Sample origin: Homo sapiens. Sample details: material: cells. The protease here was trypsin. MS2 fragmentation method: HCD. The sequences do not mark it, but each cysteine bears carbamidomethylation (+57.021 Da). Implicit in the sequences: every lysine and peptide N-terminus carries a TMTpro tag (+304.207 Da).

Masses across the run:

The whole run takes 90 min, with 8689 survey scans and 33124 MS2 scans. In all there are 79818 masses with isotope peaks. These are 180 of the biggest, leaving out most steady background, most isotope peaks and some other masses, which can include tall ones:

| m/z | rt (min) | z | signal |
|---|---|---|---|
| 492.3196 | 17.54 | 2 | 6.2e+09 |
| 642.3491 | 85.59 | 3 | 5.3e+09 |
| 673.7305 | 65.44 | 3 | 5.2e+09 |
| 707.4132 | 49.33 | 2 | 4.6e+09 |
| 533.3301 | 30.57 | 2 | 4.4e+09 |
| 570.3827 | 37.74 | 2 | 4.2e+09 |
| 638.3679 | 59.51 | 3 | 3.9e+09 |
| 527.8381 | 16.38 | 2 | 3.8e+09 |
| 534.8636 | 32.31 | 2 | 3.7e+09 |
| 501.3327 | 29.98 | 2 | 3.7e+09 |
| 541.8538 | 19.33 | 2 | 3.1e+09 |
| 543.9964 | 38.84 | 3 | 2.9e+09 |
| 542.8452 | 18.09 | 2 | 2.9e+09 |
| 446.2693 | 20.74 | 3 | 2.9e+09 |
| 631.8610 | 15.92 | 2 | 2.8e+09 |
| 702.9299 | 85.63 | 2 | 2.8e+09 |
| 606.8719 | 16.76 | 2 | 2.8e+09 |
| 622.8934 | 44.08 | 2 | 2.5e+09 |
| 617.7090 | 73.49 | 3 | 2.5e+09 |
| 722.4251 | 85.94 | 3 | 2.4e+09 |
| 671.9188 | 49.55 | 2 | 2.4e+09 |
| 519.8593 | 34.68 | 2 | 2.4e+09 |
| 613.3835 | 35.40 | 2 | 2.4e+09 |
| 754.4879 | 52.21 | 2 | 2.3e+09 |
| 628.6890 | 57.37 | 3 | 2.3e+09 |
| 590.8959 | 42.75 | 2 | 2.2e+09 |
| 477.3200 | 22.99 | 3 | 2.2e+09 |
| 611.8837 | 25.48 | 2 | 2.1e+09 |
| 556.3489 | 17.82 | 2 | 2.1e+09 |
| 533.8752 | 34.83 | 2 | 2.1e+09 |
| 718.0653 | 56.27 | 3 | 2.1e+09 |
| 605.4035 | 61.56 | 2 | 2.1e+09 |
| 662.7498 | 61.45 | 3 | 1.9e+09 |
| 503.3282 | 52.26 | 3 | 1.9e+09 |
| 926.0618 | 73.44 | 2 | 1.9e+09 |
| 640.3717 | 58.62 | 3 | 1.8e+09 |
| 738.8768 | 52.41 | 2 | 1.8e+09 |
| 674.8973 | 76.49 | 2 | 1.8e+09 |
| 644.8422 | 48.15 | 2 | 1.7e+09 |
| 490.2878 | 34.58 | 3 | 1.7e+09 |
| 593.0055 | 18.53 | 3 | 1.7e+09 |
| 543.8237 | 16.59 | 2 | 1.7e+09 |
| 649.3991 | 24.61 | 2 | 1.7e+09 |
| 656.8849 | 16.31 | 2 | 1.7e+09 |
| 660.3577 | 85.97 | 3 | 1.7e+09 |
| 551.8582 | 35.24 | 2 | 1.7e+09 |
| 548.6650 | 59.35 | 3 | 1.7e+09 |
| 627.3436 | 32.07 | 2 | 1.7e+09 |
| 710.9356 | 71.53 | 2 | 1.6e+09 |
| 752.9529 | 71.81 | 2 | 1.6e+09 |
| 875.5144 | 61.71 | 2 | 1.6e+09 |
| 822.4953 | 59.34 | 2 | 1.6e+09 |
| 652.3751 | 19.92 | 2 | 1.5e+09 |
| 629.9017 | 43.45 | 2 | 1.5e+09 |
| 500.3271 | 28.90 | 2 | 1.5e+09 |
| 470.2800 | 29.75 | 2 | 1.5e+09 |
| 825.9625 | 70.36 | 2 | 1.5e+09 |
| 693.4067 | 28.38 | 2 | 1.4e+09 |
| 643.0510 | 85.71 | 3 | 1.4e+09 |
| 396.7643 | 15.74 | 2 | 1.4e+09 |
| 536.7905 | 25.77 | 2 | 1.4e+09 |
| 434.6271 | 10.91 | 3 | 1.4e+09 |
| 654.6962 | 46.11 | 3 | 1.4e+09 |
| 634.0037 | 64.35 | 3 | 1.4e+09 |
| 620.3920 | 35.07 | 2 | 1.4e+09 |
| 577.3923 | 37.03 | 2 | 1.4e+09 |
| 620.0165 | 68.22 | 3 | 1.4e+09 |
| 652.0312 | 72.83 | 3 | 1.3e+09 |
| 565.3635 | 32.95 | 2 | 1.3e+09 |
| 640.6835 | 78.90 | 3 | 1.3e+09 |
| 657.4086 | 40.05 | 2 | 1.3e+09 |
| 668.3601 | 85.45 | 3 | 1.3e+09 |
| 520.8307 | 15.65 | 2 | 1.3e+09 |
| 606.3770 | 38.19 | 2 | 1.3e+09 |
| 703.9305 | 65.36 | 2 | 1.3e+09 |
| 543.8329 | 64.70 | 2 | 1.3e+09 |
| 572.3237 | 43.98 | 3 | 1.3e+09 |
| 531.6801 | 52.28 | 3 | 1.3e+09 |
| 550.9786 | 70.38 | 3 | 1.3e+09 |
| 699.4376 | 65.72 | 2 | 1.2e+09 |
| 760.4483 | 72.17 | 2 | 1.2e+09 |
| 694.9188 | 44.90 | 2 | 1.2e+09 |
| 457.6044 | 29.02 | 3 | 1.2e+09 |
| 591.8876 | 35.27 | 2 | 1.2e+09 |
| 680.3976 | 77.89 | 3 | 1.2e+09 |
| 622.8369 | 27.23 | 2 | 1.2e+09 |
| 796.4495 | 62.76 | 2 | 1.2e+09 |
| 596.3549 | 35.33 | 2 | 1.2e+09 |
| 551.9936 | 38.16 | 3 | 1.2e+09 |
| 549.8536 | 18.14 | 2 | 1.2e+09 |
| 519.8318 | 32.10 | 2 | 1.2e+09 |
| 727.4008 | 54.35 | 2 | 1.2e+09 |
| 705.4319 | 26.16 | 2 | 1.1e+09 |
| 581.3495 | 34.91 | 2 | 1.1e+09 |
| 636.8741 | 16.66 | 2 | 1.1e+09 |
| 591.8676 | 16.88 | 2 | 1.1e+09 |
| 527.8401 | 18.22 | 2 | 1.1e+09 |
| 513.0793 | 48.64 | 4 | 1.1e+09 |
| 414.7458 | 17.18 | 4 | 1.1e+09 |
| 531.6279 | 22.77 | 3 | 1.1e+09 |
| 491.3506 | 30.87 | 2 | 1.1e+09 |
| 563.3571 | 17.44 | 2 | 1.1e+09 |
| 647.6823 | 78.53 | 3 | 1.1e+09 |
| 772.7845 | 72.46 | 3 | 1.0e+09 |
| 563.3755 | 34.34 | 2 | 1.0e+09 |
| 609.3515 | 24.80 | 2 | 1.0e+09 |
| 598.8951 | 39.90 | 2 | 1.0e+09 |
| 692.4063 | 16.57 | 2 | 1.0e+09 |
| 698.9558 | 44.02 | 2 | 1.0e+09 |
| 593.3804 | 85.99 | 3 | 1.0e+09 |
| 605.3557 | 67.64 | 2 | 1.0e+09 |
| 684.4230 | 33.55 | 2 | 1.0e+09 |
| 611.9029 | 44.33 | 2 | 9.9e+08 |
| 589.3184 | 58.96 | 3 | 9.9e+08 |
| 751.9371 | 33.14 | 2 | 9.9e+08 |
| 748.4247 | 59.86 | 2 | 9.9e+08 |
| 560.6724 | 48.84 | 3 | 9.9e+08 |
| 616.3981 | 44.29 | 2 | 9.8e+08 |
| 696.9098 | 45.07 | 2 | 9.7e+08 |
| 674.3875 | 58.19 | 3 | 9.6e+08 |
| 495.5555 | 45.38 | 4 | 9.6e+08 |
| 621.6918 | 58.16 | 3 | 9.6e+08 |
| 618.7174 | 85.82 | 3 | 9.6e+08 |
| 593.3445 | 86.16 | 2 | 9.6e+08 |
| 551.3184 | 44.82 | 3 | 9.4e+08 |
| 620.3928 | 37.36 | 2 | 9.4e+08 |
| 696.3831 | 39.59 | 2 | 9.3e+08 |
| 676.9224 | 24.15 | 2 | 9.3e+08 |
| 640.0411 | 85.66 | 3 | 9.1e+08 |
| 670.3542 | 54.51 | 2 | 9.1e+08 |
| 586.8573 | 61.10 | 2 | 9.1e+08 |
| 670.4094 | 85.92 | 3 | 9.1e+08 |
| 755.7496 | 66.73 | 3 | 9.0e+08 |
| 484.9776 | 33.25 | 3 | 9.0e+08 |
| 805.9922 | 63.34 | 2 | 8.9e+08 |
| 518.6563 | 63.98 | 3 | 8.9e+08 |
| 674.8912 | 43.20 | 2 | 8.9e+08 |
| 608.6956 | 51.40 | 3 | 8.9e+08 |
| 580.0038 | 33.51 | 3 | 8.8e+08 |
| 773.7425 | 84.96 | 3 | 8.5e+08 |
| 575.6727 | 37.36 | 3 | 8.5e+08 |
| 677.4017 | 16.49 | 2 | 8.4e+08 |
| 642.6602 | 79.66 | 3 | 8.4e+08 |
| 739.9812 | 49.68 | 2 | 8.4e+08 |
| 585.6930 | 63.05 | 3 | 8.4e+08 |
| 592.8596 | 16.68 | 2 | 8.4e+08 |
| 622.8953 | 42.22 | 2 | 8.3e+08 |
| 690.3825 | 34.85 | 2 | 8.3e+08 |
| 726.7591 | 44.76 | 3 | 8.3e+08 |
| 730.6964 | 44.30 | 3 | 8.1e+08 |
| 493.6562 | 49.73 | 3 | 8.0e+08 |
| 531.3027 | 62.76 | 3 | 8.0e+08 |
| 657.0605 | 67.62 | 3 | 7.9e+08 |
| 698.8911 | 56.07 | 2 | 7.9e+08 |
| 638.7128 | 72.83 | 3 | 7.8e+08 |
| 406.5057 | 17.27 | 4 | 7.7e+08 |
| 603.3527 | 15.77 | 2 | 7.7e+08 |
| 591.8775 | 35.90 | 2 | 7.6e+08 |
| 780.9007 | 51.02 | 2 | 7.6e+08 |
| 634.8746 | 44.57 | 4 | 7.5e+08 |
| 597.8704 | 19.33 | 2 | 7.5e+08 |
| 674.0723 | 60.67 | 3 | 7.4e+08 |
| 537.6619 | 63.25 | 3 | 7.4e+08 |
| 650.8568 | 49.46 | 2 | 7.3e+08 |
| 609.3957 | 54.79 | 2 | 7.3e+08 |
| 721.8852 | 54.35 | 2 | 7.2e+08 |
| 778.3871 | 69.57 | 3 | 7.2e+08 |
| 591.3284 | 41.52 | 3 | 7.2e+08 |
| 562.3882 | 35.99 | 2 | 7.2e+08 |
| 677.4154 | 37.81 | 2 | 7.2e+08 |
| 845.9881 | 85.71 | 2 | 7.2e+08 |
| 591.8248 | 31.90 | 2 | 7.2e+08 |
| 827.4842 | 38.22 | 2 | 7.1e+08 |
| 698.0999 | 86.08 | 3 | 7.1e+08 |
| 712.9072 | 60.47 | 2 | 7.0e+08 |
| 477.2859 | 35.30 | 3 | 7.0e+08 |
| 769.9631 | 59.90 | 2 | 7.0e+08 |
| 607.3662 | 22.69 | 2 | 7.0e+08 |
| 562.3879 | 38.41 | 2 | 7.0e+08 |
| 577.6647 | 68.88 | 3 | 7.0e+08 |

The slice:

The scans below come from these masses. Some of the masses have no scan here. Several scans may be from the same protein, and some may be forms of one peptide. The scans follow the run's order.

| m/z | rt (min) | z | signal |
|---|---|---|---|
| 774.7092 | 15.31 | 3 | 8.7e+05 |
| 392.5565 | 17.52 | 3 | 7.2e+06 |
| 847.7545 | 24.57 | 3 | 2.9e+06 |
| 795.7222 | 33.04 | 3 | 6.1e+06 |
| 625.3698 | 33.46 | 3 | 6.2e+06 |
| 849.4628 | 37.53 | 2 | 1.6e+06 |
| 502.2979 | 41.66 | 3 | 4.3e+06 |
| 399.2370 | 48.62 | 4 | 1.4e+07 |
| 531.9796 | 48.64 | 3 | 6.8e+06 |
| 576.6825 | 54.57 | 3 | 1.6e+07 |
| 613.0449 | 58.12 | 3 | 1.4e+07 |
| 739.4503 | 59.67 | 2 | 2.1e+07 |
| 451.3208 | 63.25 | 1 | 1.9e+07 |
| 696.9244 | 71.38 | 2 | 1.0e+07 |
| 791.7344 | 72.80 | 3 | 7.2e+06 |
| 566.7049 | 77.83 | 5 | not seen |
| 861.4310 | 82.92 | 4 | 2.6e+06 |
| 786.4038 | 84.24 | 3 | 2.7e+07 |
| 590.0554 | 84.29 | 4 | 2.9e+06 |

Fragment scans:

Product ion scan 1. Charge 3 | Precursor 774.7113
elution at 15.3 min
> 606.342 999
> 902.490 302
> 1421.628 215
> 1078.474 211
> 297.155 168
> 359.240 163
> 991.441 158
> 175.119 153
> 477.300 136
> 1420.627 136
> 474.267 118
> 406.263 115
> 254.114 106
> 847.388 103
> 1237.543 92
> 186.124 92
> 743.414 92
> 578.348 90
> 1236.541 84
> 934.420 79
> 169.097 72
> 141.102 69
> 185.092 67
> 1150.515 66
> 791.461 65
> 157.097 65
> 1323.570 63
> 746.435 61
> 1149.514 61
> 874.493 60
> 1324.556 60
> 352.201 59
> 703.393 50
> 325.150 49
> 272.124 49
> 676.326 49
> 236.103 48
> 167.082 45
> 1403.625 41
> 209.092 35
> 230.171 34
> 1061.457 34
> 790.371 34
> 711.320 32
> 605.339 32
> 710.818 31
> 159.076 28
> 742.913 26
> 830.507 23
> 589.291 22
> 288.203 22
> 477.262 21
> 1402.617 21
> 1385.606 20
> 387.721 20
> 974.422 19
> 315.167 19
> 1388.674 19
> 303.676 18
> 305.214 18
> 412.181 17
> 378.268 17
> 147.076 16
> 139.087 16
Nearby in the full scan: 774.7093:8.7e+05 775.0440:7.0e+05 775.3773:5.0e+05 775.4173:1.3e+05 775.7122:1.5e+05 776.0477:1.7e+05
Suggested sequence: TAEPAQPSSASGSGNSDDAIR
How sure: 0.99
Runners-up: -
Source protein: Homeobox protein cut-like 1 (CUX1, P39880)
Assigned peaks:
| m/z | ion |
|---|---|
| 175.119 | y1 |
| 288.203 | y2 |
| 359.240 | y3 |
| 474.267 | y4 |
| 589.291 | y5 |
| 676.326 | y6 |
| 790.371 | y7 |
| 847.388 | y8 |
| 934.420 | y9 |
| 991.441 | y10 |
| 1078.474 | y11 |
| 1149.514 | y12 |
| 1236.541 | y13 |
| 1323.570 | y14 |
| 1420.627 | y15 |
| 710.818 | y15^2 |
| 406.263 | b1 |
| 477.300 | b2 |
| 606.342 | b3 |
| 703.393 | b4 |
| 902.490 | b6 |
| 974.422 | y10-NH3 |
| 1061.457 | y11-NH3 |
| 1402.617 | y15-H2O |
| 378.268 | a1 |
| 578.348 | a3 |
| 874.493 | a6 |
| 141.102 | internal-PA-CO |
| 157.097 | internal-PS-CO |
| 159.076 | internal-SA |
| 167.082 | internal-PS-H2O |
| 169.097 | internal-PA |
| 185.092 | internal-PS |
| 254.114 | internal-PSS-H2O |
| 272.124 | internal-PSS |
| 297.155 | internal-PAQ |
| 305.214 | cleaved tag |
| 711.320 | y15^2 iso1 |
| 1150.515 | y12 iso1 |
| 1237.543 | y13 iso1 |
| 1421.628 | y15 iso1 |

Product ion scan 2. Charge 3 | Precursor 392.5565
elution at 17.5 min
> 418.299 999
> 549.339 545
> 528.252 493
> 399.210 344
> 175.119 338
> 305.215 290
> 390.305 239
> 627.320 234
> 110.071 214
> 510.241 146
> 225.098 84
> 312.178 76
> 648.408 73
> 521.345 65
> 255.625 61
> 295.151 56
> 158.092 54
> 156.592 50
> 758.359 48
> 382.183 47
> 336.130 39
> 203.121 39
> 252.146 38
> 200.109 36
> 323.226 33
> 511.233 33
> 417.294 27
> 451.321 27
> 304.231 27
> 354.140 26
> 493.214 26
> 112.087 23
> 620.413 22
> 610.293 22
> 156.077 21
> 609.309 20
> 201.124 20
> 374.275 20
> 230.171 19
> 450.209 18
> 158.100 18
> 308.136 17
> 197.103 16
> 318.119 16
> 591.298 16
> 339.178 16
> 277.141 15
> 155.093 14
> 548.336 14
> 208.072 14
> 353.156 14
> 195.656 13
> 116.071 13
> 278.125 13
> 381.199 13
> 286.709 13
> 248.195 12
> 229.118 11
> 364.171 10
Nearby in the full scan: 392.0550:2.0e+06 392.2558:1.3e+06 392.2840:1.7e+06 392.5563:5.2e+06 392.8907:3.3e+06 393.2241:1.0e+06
Suggested sequence: LMVESHR
How sure: 0.99
Runners-up: -
Source protein: Galactokinase (GALK1, P51570)
Assigned peaks:
| m/z | ion |
|---|---|
| 175.119 | y1 |
| 312.178 | y2 |
| 156.592 | y2^2 |
| 399.210 | y3 |
| 200.109 | y3^2 |
| 528.252 | y4 |
| 627.320 | y5 |
| 758.359 | y6 |
| 418.299 | b1 |
| 549.339 | b2 |
| 648.408 | b3 |
| 158.092 | y1-NH3 |
| 295.151 | y2-NH3 |
| 381.199 | y3-H2O |
| 382.183 | y3-NH3 |
| 510.241 | y4-H2O |
| 255.625 | y4-H2O^2 |
| 609.309 | y5-H2O |
| 610.293 | y5-NH3 |
| 390.305 | a1 |
| 521.345 | a2 |
| 620.413 | a3 |
| 197.103 | internal-SH-CO |
| 201.124 | internal-VE-CO |
| 225.098 | internal-SH |
| 229.118 | internal-VE |
| 336.130 | internal-ESH-H2O |
| 354.140 | internal-ESH |
| 110.071 | imm. H |
| 112.087 | imm. R-NH3 |
| 305.215 | cleaved tag |

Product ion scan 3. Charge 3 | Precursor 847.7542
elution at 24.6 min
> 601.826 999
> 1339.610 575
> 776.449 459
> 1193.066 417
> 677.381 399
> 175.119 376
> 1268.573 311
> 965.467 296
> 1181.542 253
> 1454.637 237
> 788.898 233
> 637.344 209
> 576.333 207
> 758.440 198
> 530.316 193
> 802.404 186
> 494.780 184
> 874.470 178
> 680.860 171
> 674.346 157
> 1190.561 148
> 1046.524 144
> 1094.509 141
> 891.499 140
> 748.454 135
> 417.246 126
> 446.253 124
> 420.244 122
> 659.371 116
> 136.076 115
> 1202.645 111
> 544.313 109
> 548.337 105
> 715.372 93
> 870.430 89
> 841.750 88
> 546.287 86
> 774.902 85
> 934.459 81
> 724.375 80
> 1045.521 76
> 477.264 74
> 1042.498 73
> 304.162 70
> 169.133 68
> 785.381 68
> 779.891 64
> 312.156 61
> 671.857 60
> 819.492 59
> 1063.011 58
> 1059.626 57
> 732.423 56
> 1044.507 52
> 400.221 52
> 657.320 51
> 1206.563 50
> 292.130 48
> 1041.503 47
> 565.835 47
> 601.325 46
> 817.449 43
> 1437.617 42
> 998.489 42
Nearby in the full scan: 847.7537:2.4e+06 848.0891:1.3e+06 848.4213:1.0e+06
Suggested sequence: RQTSGGPVDASSEYQQELER
How sure: 0.99
Runners-up: -
Source protein: ATP synthase peripheral stalk subunit F6, mitochondrial (ATP5PF, P18859)
Assigned peaks:
| m/z | ion |
|---|---|
| 175.119 | y1 |
| 304.162 | y2 |
| 417.246 | y3 |
| 546.287 | y4 |
| 674.346 | y5 |
| 802.404 | y6 |
| 965.467 | y7 |
| 1094.509 | y8 |
| 1181.542 | y9 |
| 1268.573 | y10 |
| 1339.610 | y11 |
| 1454.637 | y12 |
| 891.499 | b6 |
| 446.253 | b6^2 |
| 494.780 | b7^2 |
| 544.313 | b8^2 |
| 1202.645 | b9 |
| 601.826 | b9^2 |
| 637.344 | b10^2 |
| 680.860 | b11^2 |
| 724.375 | b12^2 |
| 788.898 | b13^2 |
| 870.430 | b14^2 |
| 934.459 | b15^2 |
| 998.489 | b16^2 |
| 1063.011 | b17^2 |
| 400.221 | y3-NH3 |
| 657.320 | y5-NH3 |
| 785.381 | y6-NH3 |
| 1437.617 | y12-NH3 |
| 817.449 | b5-NH3 |
| 874.470 | b6-NH3 |
| 671.857 | b11-H2O^2 |
| 715.372 | b12-H2O^2 |
| 779.891 | b13-H2O^2 |
| 841.750 | p-H2O^3 |
| 292.130 | internal-YQ |
| 312.156 | internal-PVD |
| 136.076 | imm. Y |

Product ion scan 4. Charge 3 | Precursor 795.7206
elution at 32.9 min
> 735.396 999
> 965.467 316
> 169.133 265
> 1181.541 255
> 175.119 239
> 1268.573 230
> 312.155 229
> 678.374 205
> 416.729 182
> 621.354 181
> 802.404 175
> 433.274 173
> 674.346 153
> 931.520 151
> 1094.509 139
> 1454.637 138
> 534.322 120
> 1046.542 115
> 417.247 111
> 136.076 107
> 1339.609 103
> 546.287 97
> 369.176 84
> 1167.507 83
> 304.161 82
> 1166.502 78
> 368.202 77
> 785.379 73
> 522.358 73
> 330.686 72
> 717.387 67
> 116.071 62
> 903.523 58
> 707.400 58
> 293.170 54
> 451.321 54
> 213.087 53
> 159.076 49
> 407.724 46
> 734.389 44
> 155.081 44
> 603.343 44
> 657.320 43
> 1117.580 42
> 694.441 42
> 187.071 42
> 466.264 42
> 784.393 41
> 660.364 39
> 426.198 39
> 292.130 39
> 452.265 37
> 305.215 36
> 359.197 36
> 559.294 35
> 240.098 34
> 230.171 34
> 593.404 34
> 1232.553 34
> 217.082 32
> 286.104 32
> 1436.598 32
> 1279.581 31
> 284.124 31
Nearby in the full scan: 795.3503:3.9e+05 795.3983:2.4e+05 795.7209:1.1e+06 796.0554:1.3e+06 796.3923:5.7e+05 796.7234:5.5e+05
Relative to scan 3, this peptide measures about 156.10 Da lighter. Shared peaks include scan 3's y5, y6, y7, y8, y9, y10, y11 and y12. Shifted by that mass: that scan's b6 to 735.396 (b5 here), b9 to 1046.542 (b8 here).
Suggested sequence: QTSGGPVDASSEYQQELER
How sure: 0.99
Runners-up: -
Source protein: ATP synthase peripheral stalk subunit F6, mitochondrial (ATP5PF, P18859)
Assigned peaks:
| m/z | ion |
|---|---|
| 175.119 | y1 |
| 304.161 | y2 |
| 417.247 | y3 |
| 546.287 | y4 |
| 674.346 | y5 |
| 802.404 | y6 |
| 965.467 | y7 |
| 1094.509 | y8 |
| 1181.541 | y9 |
| 1268.573 | y10 |
| 1339.609 | y11 |
| 1454.637 | y12 |
| 433.274 | b1 |
| 534.322 | b2 |
| 621.354 | b3 |
| 678.374 | b4 |
| 735.396 | b5 |
| 931.520 | b7 |
| 1046.542 | b8 |
| 1117.580 | b9 |
| 657.320 | y5-NH3 |
| 784.393 | y6-H2O |
| 785.379 | y6-NH3 |
| 603.343 | b3-H2O |
| 660.364 | b4-H2O |
| 717.387 | b5-H2O |
| 707.400 | a5 |
| 903.523 | a7 |
| 155.081 | internal-GP |
| 159.076 | internal-AS |
| 187.071 | internal-DA |
| 217.082 | internal-SE |
| 292.130 | internal-YQ |
| 312.155 | internal-PVD |
| 369.176 | internal-GPVD |
| 136.076 | imm. Y |
| 305.215 | cleaved tag |

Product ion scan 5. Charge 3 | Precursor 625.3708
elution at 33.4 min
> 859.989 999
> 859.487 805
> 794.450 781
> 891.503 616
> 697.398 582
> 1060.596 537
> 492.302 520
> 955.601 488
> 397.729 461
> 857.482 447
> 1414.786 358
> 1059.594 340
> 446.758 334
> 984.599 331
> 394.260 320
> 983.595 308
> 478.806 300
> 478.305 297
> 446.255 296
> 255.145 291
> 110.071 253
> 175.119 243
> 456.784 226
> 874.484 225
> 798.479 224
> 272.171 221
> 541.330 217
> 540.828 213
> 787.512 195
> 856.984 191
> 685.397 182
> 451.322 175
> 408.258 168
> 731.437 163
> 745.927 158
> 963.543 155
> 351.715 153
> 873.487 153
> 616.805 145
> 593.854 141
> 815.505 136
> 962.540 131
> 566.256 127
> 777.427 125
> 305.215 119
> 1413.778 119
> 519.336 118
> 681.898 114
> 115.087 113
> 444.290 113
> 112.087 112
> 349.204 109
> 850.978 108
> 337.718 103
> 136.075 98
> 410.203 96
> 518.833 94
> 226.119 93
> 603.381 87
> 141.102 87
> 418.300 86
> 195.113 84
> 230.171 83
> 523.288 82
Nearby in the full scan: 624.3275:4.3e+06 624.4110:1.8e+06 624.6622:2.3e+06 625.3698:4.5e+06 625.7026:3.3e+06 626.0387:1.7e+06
Suggested sequence: RPGSLPAPPPSQLPR
How sure: 0.99
Runners-up: -
Source protein: Homeobox protein cut-like 1 (CUX1, P39880)
Assigned peaks:
| m/z | ion |
|---|---|
| 175.119 | y1 |
| 272.171 | y2 |
| 697.398 | y6 |
| 349.204 | y6^2 |
| 794.450 | y7 |
| 397.729 | y7^2 |
| 891.503 | y8 |
| 446.255 | y8^2 |
| 962.540 | y9 |
| 1059.594 | y10 |
| 1413.778 | y14 |
| 351.715 | b4^2 |
| 815.505 | b5 |
| 408.258 | b5^2 |
| 456.784 | b6^2 |
| 983.595 | b7 |
| 492.302 | b7^2 |
| 540.828 | b8^2 |
| 255.145 | y2-NH3 |
| 777.427 | y7-NH3 |
| 873.487 | y8-H2O |
| 874.484 | y8-NH3 |
| 685.397 | b4-NH3 |
| 798.479 | b5-NH3 |
| 787.512 | a5 |
| 955.601 | a7 |
| 195.113 | internal-PP |
| 410.203 | internal-PPSQ |
| 523.288 | internal-PPSQL |
| 112.087 | imm. R-NH3 |
| 305.215 | cleaved tag |
| 446.758 | y8^2 iso1 |
| 541.330 | b8^2 iso1 |
| 963.543 | y9 iso1 |
| 984.599 | b7 iso1 |

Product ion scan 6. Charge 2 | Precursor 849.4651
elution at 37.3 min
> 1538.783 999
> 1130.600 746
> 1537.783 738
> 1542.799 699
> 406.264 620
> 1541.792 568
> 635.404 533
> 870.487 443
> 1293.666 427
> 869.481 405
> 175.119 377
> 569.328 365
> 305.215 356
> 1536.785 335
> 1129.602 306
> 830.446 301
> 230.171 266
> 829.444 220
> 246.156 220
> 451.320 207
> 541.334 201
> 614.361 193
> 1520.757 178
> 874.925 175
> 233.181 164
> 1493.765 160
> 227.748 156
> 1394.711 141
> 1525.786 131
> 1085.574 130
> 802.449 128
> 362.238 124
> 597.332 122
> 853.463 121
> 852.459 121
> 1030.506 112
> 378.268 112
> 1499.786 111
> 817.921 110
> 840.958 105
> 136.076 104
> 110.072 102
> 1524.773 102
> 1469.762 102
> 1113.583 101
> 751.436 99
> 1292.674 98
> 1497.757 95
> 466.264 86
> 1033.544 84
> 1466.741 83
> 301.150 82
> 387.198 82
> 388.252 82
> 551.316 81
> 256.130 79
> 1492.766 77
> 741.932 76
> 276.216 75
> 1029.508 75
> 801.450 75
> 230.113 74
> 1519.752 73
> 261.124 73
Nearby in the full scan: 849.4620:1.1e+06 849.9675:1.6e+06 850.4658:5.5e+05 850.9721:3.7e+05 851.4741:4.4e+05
Suggested sequence: TYPYPGTPITQR
How sure: 0.90
Runners-up: -
Source protein: F-box only protein 42 (FBXO42, Q6P3S6)
Assigned peaks:
| m/z | ion |
|---|---|
| 175.119 | y1 |
| 614.361 | y5 |
| 869.481 | y8 |
| 1129.602 | y10 |
| 1292.674 | y11 |
| 406.264 | b1 |
| 569.328 | b2 |
| 829.444 | b4 |
| 387.198 | y3-NH3 |
| 597.332 | y5-NH3 |
| 852.459 | y8-NH3 |
| 551.316 | b2-H2O |
| 378.268 | a1 |
| 541.334 | a2 |
| 801.450 | a4 |
| 840.958 | p-NH3^2 |
| 256.130 | internal-PGT |
| 466.264 | internal-PGTPI |
| 136.076 | imm. Y |
| 305.215 | cleaved tag |
| 853.463 | y8-NH3 iso1 |
| 870.487 | y8 iso1 |

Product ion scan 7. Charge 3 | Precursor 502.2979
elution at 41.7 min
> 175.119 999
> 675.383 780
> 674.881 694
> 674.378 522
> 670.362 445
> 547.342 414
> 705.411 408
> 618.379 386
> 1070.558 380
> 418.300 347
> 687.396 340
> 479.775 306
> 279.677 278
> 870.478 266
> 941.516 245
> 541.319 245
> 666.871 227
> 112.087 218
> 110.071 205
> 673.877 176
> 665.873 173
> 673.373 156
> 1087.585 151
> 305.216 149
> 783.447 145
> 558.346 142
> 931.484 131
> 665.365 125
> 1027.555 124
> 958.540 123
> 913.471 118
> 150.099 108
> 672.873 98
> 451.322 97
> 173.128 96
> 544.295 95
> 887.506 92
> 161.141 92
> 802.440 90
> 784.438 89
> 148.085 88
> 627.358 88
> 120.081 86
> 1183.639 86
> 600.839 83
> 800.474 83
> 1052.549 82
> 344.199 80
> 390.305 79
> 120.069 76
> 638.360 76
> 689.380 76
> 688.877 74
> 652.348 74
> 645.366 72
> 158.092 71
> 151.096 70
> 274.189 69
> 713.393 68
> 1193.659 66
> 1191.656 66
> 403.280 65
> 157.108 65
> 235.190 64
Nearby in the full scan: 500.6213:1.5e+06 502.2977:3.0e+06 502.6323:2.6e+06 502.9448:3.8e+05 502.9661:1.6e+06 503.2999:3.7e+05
Suggested sequence: LEASIENLRR
How sure: 0.99
Runners-up: -
Source protein: Ras GTPase-activating-like protein IQGAP2 (IQGAP2, Q13576)
Assigned peaks:
| m/z | ion |
|---|---|
| 175.119 | y1 |
| 558.346 | y4 |
| 279.677 | y4^2 |
| 687.396 | y5 |
| 344.199 | y5^2 |
| 800.474 | y6 |
| 887.506 | y7 |
| 958.540 | y8 |
| 479.775 | y8^2 |
| 1087.585 | y9 |
| 544.295 | y9^2 |
| 418.300 | b1 |
| 547.342 | b2 |
| 618.379 | b3 |
| 705.411 | b4 |
| 157.108 | y1-H2O |
| 158.092 | y1-NH3 |
| 541.319 | y4-NH3 |
| 670.362 | y5-NH3 |
| 783.447 | y6-NH3 |
| 870.478 | y7-NH3 |
| 941.516 | y8-NH3 |
| 1070.558 | y9-NH3 |
| 390.305 | a1 |
| 112.087 | imm. R-NH3 |
| 305.216 | cleaved tag |

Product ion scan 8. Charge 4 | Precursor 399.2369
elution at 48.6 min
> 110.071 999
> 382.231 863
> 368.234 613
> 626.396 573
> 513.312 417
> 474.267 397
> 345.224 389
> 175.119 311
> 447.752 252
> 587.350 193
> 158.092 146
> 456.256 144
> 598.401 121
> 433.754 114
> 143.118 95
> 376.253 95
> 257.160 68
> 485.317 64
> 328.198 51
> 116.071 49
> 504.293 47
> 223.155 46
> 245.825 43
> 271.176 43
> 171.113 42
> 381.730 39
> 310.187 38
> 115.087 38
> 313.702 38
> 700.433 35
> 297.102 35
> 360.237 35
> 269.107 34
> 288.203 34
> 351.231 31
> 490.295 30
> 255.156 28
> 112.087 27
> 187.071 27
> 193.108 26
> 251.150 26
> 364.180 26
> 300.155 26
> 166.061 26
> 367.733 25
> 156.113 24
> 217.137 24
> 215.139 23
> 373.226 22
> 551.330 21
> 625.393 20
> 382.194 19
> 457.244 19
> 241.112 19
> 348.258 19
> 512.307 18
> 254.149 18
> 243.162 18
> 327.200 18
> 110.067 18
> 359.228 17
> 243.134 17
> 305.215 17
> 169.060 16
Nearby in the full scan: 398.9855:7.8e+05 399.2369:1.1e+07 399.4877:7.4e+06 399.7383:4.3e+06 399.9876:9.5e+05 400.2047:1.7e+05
Suggested sequence: AHIHMLLEGLR
How sure: 0.99
Runners-up: -
Source protein: Protein UXT (UXT, Q9UBK9)
Assigned peaks:
| m/z | ion |
|---|---|
| 175.119 | y1 |
| 288.203 | y2 |
| 345.224 | y3 |
| 474.267 | y4 |
| 587.350 | y5 |
| 700.433 | y6 |
| 376.253 | b1 |
| 513.312 | b2 |
| 257.160 | b2^2 |
| 626.396 | b3 |
| 313.702 | b3^2 |
| 382.231 | b4^2 |
| 255.156 | b4^3 |
| 447.752 | b5^2 |
| 504.293 | b6^2 |
| 158.092 | y1-NH3 |
| 271.176 | y2-NH3 |
| 328.198 | y3-NH3 |
| 456.256 | y4-H2O |
| 457.244 | y4-NH3 |
| 373.226 | b4-H2O^2 |
| 348.258 | a1 |
| 485.317 | a2 |
| 598.401 | a3 |
| 143.118 | internal-GL-CO |
| 169.060 | internal-EG-H2O |
| 171.113 | internal-GL |
| 187.071 | internal-EG |
| 215.139 | internal-LE-CO |
| 223.155 | internal-HI-CO |
| 241.112 | internal-HM-CO |
| 243.134 | internal-LE |
| 251.150 | internal-HI |
| 269.107 | internal-HM |
| 300.155 | internal-LEG |
| 382.194 | internal-IHM |
| 110.071 | imm. H |
| 112.087 | imm. R-NH3 |
| 305.215 | cleaved tag |

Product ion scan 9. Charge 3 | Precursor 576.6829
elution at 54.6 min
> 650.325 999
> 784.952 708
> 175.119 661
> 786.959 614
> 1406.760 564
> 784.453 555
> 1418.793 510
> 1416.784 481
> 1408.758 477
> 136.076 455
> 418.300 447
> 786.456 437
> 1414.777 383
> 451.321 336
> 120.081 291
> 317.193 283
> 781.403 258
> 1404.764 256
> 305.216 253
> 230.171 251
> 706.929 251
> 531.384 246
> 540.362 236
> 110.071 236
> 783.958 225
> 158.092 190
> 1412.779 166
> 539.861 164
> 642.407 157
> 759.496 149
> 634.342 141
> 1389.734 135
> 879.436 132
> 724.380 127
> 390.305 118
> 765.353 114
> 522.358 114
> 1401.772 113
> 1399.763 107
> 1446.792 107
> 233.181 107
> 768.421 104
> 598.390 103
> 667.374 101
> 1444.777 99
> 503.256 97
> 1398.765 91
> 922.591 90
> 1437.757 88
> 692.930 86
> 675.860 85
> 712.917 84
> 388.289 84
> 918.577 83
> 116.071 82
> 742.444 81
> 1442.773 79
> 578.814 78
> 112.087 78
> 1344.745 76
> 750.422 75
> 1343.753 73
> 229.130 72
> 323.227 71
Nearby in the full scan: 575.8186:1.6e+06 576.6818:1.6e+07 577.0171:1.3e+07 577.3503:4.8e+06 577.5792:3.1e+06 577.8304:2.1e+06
Suggested sequence: LKIDFGEAAR
How sure: 0.95
Runners-up: -
Source protein: Guanine nucleotide-binding protein G(i) subunit alpha-3 (GNAI3, P08754)
Assigned peaks:
| m/z | ion |
|---|---|
| 175.119 | y1 |
| 317.193 | y3 |
| 503.256 | y5 |
| 650.325 | y6 |
| 765.353 | y7 |
| 418.300 | b1 |
| 539.861 | b4^2 |
| 158.092 | y1-NH3 |
| 229.130 | y2-NH3 |
| 390.305 | a1 |
| 112.087 | imm. R-NH3 |
| 120.081 | imm. F |
| 305.216 | cleaved tag |

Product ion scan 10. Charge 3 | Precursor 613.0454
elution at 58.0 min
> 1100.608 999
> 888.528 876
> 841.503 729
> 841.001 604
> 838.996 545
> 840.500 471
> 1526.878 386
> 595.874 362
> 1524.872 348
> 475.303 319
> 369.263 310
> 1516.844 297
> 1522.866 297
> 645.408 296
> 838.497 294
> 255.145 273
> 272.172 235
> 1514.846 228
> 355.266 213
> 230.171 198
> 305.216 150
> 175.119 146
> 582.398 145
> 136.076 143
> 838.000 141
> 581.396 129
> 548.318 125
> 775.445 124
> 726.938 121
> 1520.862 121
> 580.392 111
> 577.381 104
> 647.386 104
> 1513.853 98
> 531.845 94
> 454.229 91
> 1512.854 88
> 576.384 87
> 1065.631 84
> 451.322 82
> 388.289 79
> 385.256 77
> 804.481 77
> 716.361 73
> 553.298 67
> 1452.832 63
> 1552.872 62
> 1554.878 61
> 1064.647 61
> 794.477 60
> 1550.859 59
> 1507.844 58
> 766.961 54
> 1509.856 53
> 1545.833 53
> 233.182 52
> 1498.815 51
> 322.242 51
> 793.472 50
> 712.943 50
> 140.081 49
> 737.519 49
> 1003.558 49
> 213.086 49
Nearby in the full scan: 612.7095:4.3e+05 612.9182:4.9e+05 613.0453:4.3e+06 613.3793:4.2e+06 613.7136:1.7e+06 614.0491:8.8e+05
Suggested sequence: KPDLQVYLPR
How sure: 0.99
Runners-up: -
Source protein: UPF0561 protein C2orf68 (C2orf68, Q2NKX9)
Assigned peaks:
| m/z | ion |
|---|---|
| 175.119 | y1 |
| 272.172 | y2 |
| 385.256 | y3 |
| 548.318 | y4 |
| 647.386 | y5 |
| 775.445 | y6 |
| 888.528 | y7 |
| 1003.558 | y8 |
| 1100.608 | y9 |
| 737.519 | b1 |
| 369.263 | b1^2 |
| 475.303 | b3^2 |
| 531.845 | b4^2 |
| 595.874 | b5^2 |
| 645.408 | b6^2 |
| 726.938 | b7^2 |
| 255.145 | y2-NH3 |
| 454.229 | internal-PDLQ |
| 553.298 | internal-PDLQV |
| 716.361 | internal-PDLQVY |
| 136.076 | imm. Y |
| 305.216 | cleaved tag |

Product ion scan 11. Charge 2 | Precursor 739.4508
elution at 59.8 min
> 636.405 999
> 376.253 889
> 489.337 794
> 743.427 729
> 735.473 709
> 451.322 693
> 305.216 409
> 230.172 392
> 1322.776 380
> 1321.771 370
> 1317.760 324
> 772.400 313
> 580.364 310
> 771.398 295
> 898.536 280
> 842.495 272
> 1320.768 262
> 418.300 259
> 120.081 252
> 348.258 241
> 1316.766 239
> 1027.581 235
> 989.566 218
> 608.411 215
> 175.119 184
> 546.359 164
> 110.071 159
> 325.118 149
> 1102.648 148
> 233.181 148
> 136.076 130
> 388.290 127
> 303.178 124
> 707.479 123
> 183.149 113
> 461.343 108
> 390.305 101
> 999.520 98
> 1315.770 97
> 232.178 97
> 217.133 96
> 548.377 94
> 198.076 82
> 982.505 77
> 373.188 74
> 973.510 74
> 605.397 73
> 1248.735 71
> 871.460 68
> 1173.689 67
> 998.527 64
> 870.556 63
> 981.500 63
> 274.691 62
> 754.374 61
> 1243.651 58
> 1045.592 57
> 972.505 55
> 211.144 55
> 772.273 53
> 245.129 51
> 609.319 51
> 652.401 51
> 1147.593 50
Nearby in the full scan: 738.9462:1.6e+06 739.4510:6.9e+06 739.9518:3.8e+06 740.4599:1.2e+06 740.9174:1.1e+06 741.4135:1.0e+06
Suggested sequence: ALFVYEK
How sure: 0.99
Runners-up: -
Source protein: E3 ubiquitin-protein ligase RNF167 (RNF167, Q9H6Y7)
Assigned peaks:
| m/z | ion |
|---|---|
| 451.322 | y1 |
| 580.364 | y2 |
| 743.427 | y3 |
| 842.495 | y4 |
| 989.566 | y5 |
| 1102.648 | y6 |
| 376.253 | b1 |
| 489.337 | b2 |
| 636.405 | b3 |
| 735.473 | b4 |
| 898.536 | b5 |
| 1027.581 | b6 |
| 348.258 | a1 |
| 461.343 | a2 |
| 608.411 | a3 |
| 707.479 | a4 |
| 120.081 | imm. F |
| 136.076 | imm. Y |
| 305.216 | cleaved tag |

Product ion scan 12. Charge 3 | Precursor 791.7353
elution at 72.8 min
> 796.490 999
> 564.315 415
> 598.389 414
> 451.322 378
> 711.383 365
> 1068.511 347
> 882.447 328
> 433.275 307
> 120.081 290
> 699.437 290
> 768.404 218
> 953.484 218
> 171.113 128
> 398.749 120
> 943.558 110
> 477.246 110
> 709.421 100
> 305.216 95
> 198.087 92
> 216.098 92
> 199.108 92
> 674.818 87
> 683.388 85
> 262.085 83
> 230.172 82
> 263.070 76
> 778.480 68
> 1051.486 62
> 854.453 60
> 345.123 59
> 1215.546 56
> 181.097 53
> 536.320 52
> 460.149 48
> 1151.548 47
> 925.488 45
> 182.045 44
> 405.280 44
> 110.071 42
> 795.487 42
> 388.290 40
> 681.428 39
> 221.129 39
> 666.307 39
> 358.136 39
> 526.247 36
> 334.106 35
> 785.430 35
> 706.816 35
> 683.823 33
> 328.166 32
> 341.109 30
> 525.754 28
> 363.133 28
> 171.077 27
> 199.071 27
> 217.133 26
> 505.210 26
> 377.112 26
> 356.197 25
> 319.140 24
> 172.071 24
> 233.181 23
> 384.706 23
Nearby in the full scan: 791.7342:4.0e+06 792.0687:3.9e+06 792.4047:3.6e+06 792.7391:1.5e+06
Suggested sequence: QMFGNADM(ox)NTFPTFK
How sure: 0.99
Runners-up: -
Source protein: ATP synthase peripheral stalk subunit F6, mitochondrial (ATP5PF, P18859)
Assigned peaks:
| m/z | ion |
|---|---|
| 451.322 | y1 |
| 598.389 | y2 |
| 699.437 | y3 |
| 796.490 | y4 |
| 398.749 | y4^2 |
| 943.558 | y5 |
| 433.275 | b1 |
| 564.315 | b2 |
| 711.383 | b3 |
| 768.404 | b4 |
| 882.447 | b5 |
| 953.484 | b6 |
| 1068.511 | b7 |
| 1215.546 | b8 |
| 681.428 | y3-H2O |
| 778.480 | y4-H2O |
| 1051.486 | b7-NH3 |
| 1151.548 | b8-CH4SO |
| 405.280 | a1 |
| 536.320 | a2 |
| 683.388 | a3 |
| 854.453 | a5 |
| 925.488 | a6 |
| 171.113 | internal-PT-CO |
| 172.071 | internal-GN |
| 181.097 | internal-PT-H2O |
| 198.087 | internal-NT-H2O |
| 199.108 | internal-PT |
| 216.098 | internal-NT |
| 262.085 | internal-M(ox)N |
| 263.070 | internal-DM(ox) |
| 319.140 | internal-FGN |
| 334.106 | internal-ADM(ox) |
| 345.123 | internal-M(ox)NT-H2O |
| 358.136 | internal-GNAD |
| 363.133 | internal-M(ox)NT |
| 377.112 | internal-DM(ox)N |
| 120.081 | imm. F |
| 305.216 | cleaved tag |

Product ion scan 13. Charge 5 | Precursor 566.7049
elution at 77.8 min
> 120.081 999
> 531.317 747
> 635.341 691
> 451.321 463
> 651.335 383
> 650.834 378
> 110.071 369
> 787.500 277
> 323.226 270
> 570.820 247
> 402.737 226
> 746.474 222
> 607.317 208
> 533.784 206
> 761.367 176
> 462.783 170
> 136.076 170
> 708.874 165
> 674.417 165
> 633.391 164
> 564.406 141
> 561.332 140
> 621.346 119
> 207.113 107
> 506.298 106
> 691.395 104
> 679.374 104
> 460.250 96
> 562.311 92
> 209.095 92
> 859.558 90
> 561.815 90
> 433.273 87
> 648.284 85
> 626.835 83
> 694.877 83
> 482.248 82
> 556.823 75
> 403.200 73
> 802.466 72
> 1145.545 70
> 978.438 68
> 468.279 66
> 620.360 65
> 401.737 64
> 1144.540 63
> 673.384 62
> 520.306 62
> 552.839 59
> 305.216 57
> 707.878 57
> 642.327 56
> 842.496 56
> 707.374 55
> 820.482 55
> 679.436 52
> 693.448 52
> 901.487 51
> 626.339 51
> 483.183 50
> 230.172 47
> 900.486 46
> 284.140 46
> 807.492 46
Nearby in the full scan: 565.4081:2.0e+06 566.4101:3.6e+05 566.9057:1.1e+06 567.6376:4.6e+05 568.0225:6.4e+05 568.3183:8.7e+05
Suggested sequence: none found

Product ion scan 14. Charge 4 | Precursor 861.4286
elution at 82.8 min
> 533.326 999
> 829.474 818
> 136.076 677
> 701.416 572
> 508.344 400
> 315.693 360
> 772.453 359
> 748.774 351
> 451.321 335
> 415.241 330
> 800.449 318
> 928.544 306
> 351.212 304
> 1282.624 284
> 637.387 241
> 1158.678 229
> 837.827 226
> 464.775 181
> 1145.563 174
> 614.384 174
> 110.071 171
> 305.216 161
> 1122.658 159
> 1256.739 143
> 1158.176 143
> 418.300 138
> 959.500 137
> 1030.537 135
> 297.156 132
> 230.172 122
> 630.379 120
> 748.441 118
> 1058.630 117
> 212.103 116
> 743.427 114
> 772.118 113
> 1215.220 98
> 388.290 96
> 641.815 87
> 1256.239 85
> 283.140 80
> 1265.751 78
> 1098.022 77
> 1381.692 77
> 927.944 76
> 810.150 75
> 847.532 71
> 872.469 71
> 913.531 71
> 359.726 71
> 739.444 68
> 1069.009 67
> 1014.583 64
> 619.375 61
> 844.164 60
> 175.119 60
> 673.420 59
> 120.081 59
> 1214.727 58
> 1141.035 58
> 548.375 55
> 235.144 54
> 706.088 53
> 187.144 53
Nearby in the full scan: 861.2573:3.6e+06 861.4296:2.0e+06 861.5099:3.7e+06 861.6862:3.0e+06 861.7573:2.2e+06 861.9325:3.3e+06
Suggested sequence: LDPAQVYASGPNAWDTAVHDASEEYK
How sure: 0.90
Runners-up: -
Source protein: Transmembrane protein 222 (TMEM222, Q9H0R3)
Assigned peaks:
| m/z | ion |
|---|---|
| 451.321 | y1 |
| 614.384 | y2 |
| 743.427 | y3 |
| 872.469 | y4 |
| 959.500 | y5 |
| 1030.537 | y6 |
| 1145.563 | y7 |
| 1282.624 | y8 |
| 641.815 | y8^2 |
| 1381.692 | y9 |
| 927.944 | y13^2 |
| 1069.009 | y16^2 |
| 1141.035 | y18^2 |
| 418.300 | b1 |
| 533.326 | b2 |
| 630.379 | b3 |
| 701.416 | b4 |
| 829.474 | b5 |
| 928.544 | b6 |
| 673.420 | a4 |
| 212.103 | internal-PN |
| 283.140 | internal-PNA |
| 297.156 | internal-PAQ |
| 110.071 | imm. H |
| 136.076 | imm. Y |
| 305.216 | cleaved tag |

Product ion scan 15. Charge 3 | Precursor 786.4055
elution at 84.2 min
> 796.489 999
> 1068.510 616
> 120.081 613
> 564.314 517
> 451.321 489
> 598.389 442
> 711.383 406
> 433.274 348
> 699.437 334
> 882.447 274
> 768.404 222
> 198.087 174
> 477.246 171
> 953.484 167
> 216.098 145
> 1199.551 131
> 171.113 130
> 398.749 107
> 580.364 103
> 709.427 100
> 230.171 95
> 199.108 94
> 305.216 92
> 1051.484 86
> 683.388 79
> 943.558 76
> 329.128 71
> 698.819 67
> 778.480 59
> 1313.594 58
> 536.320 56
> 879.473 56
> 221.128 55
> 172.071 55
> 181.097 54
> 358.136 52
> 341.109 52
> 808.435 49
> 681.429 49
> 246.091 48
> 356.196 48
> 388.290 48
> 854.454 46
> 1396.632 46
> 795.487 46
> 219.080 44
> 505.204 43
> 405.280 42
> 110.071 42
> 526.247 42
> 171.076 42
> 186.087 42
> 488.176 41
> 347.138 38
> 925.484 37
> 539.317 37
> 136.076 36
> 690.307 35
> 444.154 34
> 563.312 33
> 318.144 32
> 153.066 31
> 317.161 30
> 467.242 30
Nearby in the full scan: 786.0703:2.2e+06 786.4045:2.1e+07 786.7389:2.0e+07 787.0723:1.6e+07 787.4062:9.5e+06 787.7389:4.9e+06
Relative to scan 12, this peptide measures about 15.99 Da lighter. Shared peaks include that scan's b6, b7, y1, y2, y3, y4, y4^2 and y5. Shifted by that mass: that scan's b8 to 1199.551.
Suggested sequence: QMFGNADMNTFPTFK
How sure: 0.99
Runners-up: -
Source protein: ATP synthase peripheral stalk subunit F6, mitochondrial (ATP5PF, P18859)
Assigned peaks:
| m/z | ion |
|---|---|
| 451.321 | y1 |
| 598.389 | y2 |
| 699.437 | y3 |
| 796.489 | y4 |
| 398.749 | y4^2 |
| 943.558 | y5 |
| 433.274 | b1 |
| 564.314 | b2 |
| 711.383 | b3 |
| 768.404 | b4 |
| 882.447 | b5 |
| 953.484 | b6 |
| 1068.510 | b7 |
| 1199.551 | b8 |
| 1313.594 | b9 |
| 681.429 | y3-H2O |
| 778.480 | y4-H2O |
| 1051.484 | b7-NH3 |
| 1396.632 | b10-H2O |
| 405.280 | a1 |
| 536.320 | a2 |
| 683.388 | a3 |
| 854.454 | a5 |
| 925.484 | a6 |
| 171.113 | internal-PT-CO |
| 172.071 | internal-GN |
| 181.097 | internal-PT-H2O |
| 186.087 | internal-NA |
| 198.087 | internal-NT-H2O |
| 199.108 | internal-PT |
| 216.098 | internal-NT |
| 246.091 | internal-MN |
| 329.128 | internal-MNT-H2O |
| 347.138 | internal-MNT |
| 358.136 | internal-GNAD |
| 120.081 | imm. F |
| 305.216 | cleaved tag |

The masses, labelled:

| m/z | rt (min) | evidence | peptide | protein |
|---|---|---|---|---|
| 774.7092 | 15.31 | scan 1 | TAEPAQPSSASGSGNSDDAIR | CUX1 |
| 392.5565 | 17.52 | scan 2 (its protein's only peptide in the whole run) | LMVESHR | GALK1 (rests on one peptide) |
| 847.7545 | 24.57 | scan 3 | RQTSGGPVDASSEYQQELER | ATP5PF |
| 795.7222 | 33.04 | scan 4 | QTSGGPVDASSEYQQELER | ATP5PF |
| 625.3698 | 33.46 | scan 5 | RPGSLPAPPPSQLPR | CUX1 |
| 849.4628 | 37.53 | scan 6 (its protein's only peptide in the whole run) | TYPYPGTPITQR | FBXO42 (rests on one peptide) |
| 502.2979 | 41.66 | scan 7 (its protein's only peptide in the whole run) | LEASIENLRR | IQGAP2 (rests on one peptide) |
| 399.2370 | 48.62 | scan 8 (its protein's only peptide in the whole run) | AHIHMLLEGLR | UXT (rests on one peptide) |
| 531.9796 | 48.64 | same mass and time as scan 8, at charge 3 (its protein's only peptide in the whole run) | AHIHMLLEGLR | UXT (rests on one peptide) |
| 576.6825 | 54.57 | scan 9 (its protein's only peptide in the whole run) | LKIDFGEAAR | GNAI3 (rests on one peptide) |
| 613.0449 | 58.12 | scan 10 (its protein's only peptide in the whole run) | KPDLQVYLPR | C2orf68 (rests on one peptide) |
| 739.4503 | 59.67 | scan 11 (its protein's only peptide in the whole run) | ALFVYEK | RNF167 (rests on one peptide) |
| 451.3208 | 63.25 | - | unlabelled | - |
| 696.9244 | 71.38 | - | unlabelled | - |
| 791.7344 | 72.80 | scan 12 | QMFGNADM(ox)NTFPTFK | ATP5PF |
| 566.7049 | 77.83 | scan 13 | unlabelled | - |
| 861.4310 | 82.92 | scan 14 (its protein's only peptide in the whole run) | LDPAQVYASGPNAWDTAVHDASEEYK | TMEM222 (rests on one peptide) |
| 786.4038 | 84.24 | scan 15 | QMFGNADMNTFPTFK | ATP5PF |
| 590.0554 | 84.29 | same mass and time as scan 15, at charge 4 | QMFGNADMNTFPTFK | ATP5PF |

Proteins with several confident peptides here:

- Scans 1 and 5: 2 peptides of Homeobox protein cut-like 1 (CUX1, P39880). These scans cover residues 422-436 and 687-707 of its 1505 residues.
- Scans 3, 4, 12 and 15: 3 peptides of ATP synthase peripheral stalk subunit F6, mitochondrial (ATP5PF, P18859). These scans cover residues 54-73 and 80-94 of its 108 residues.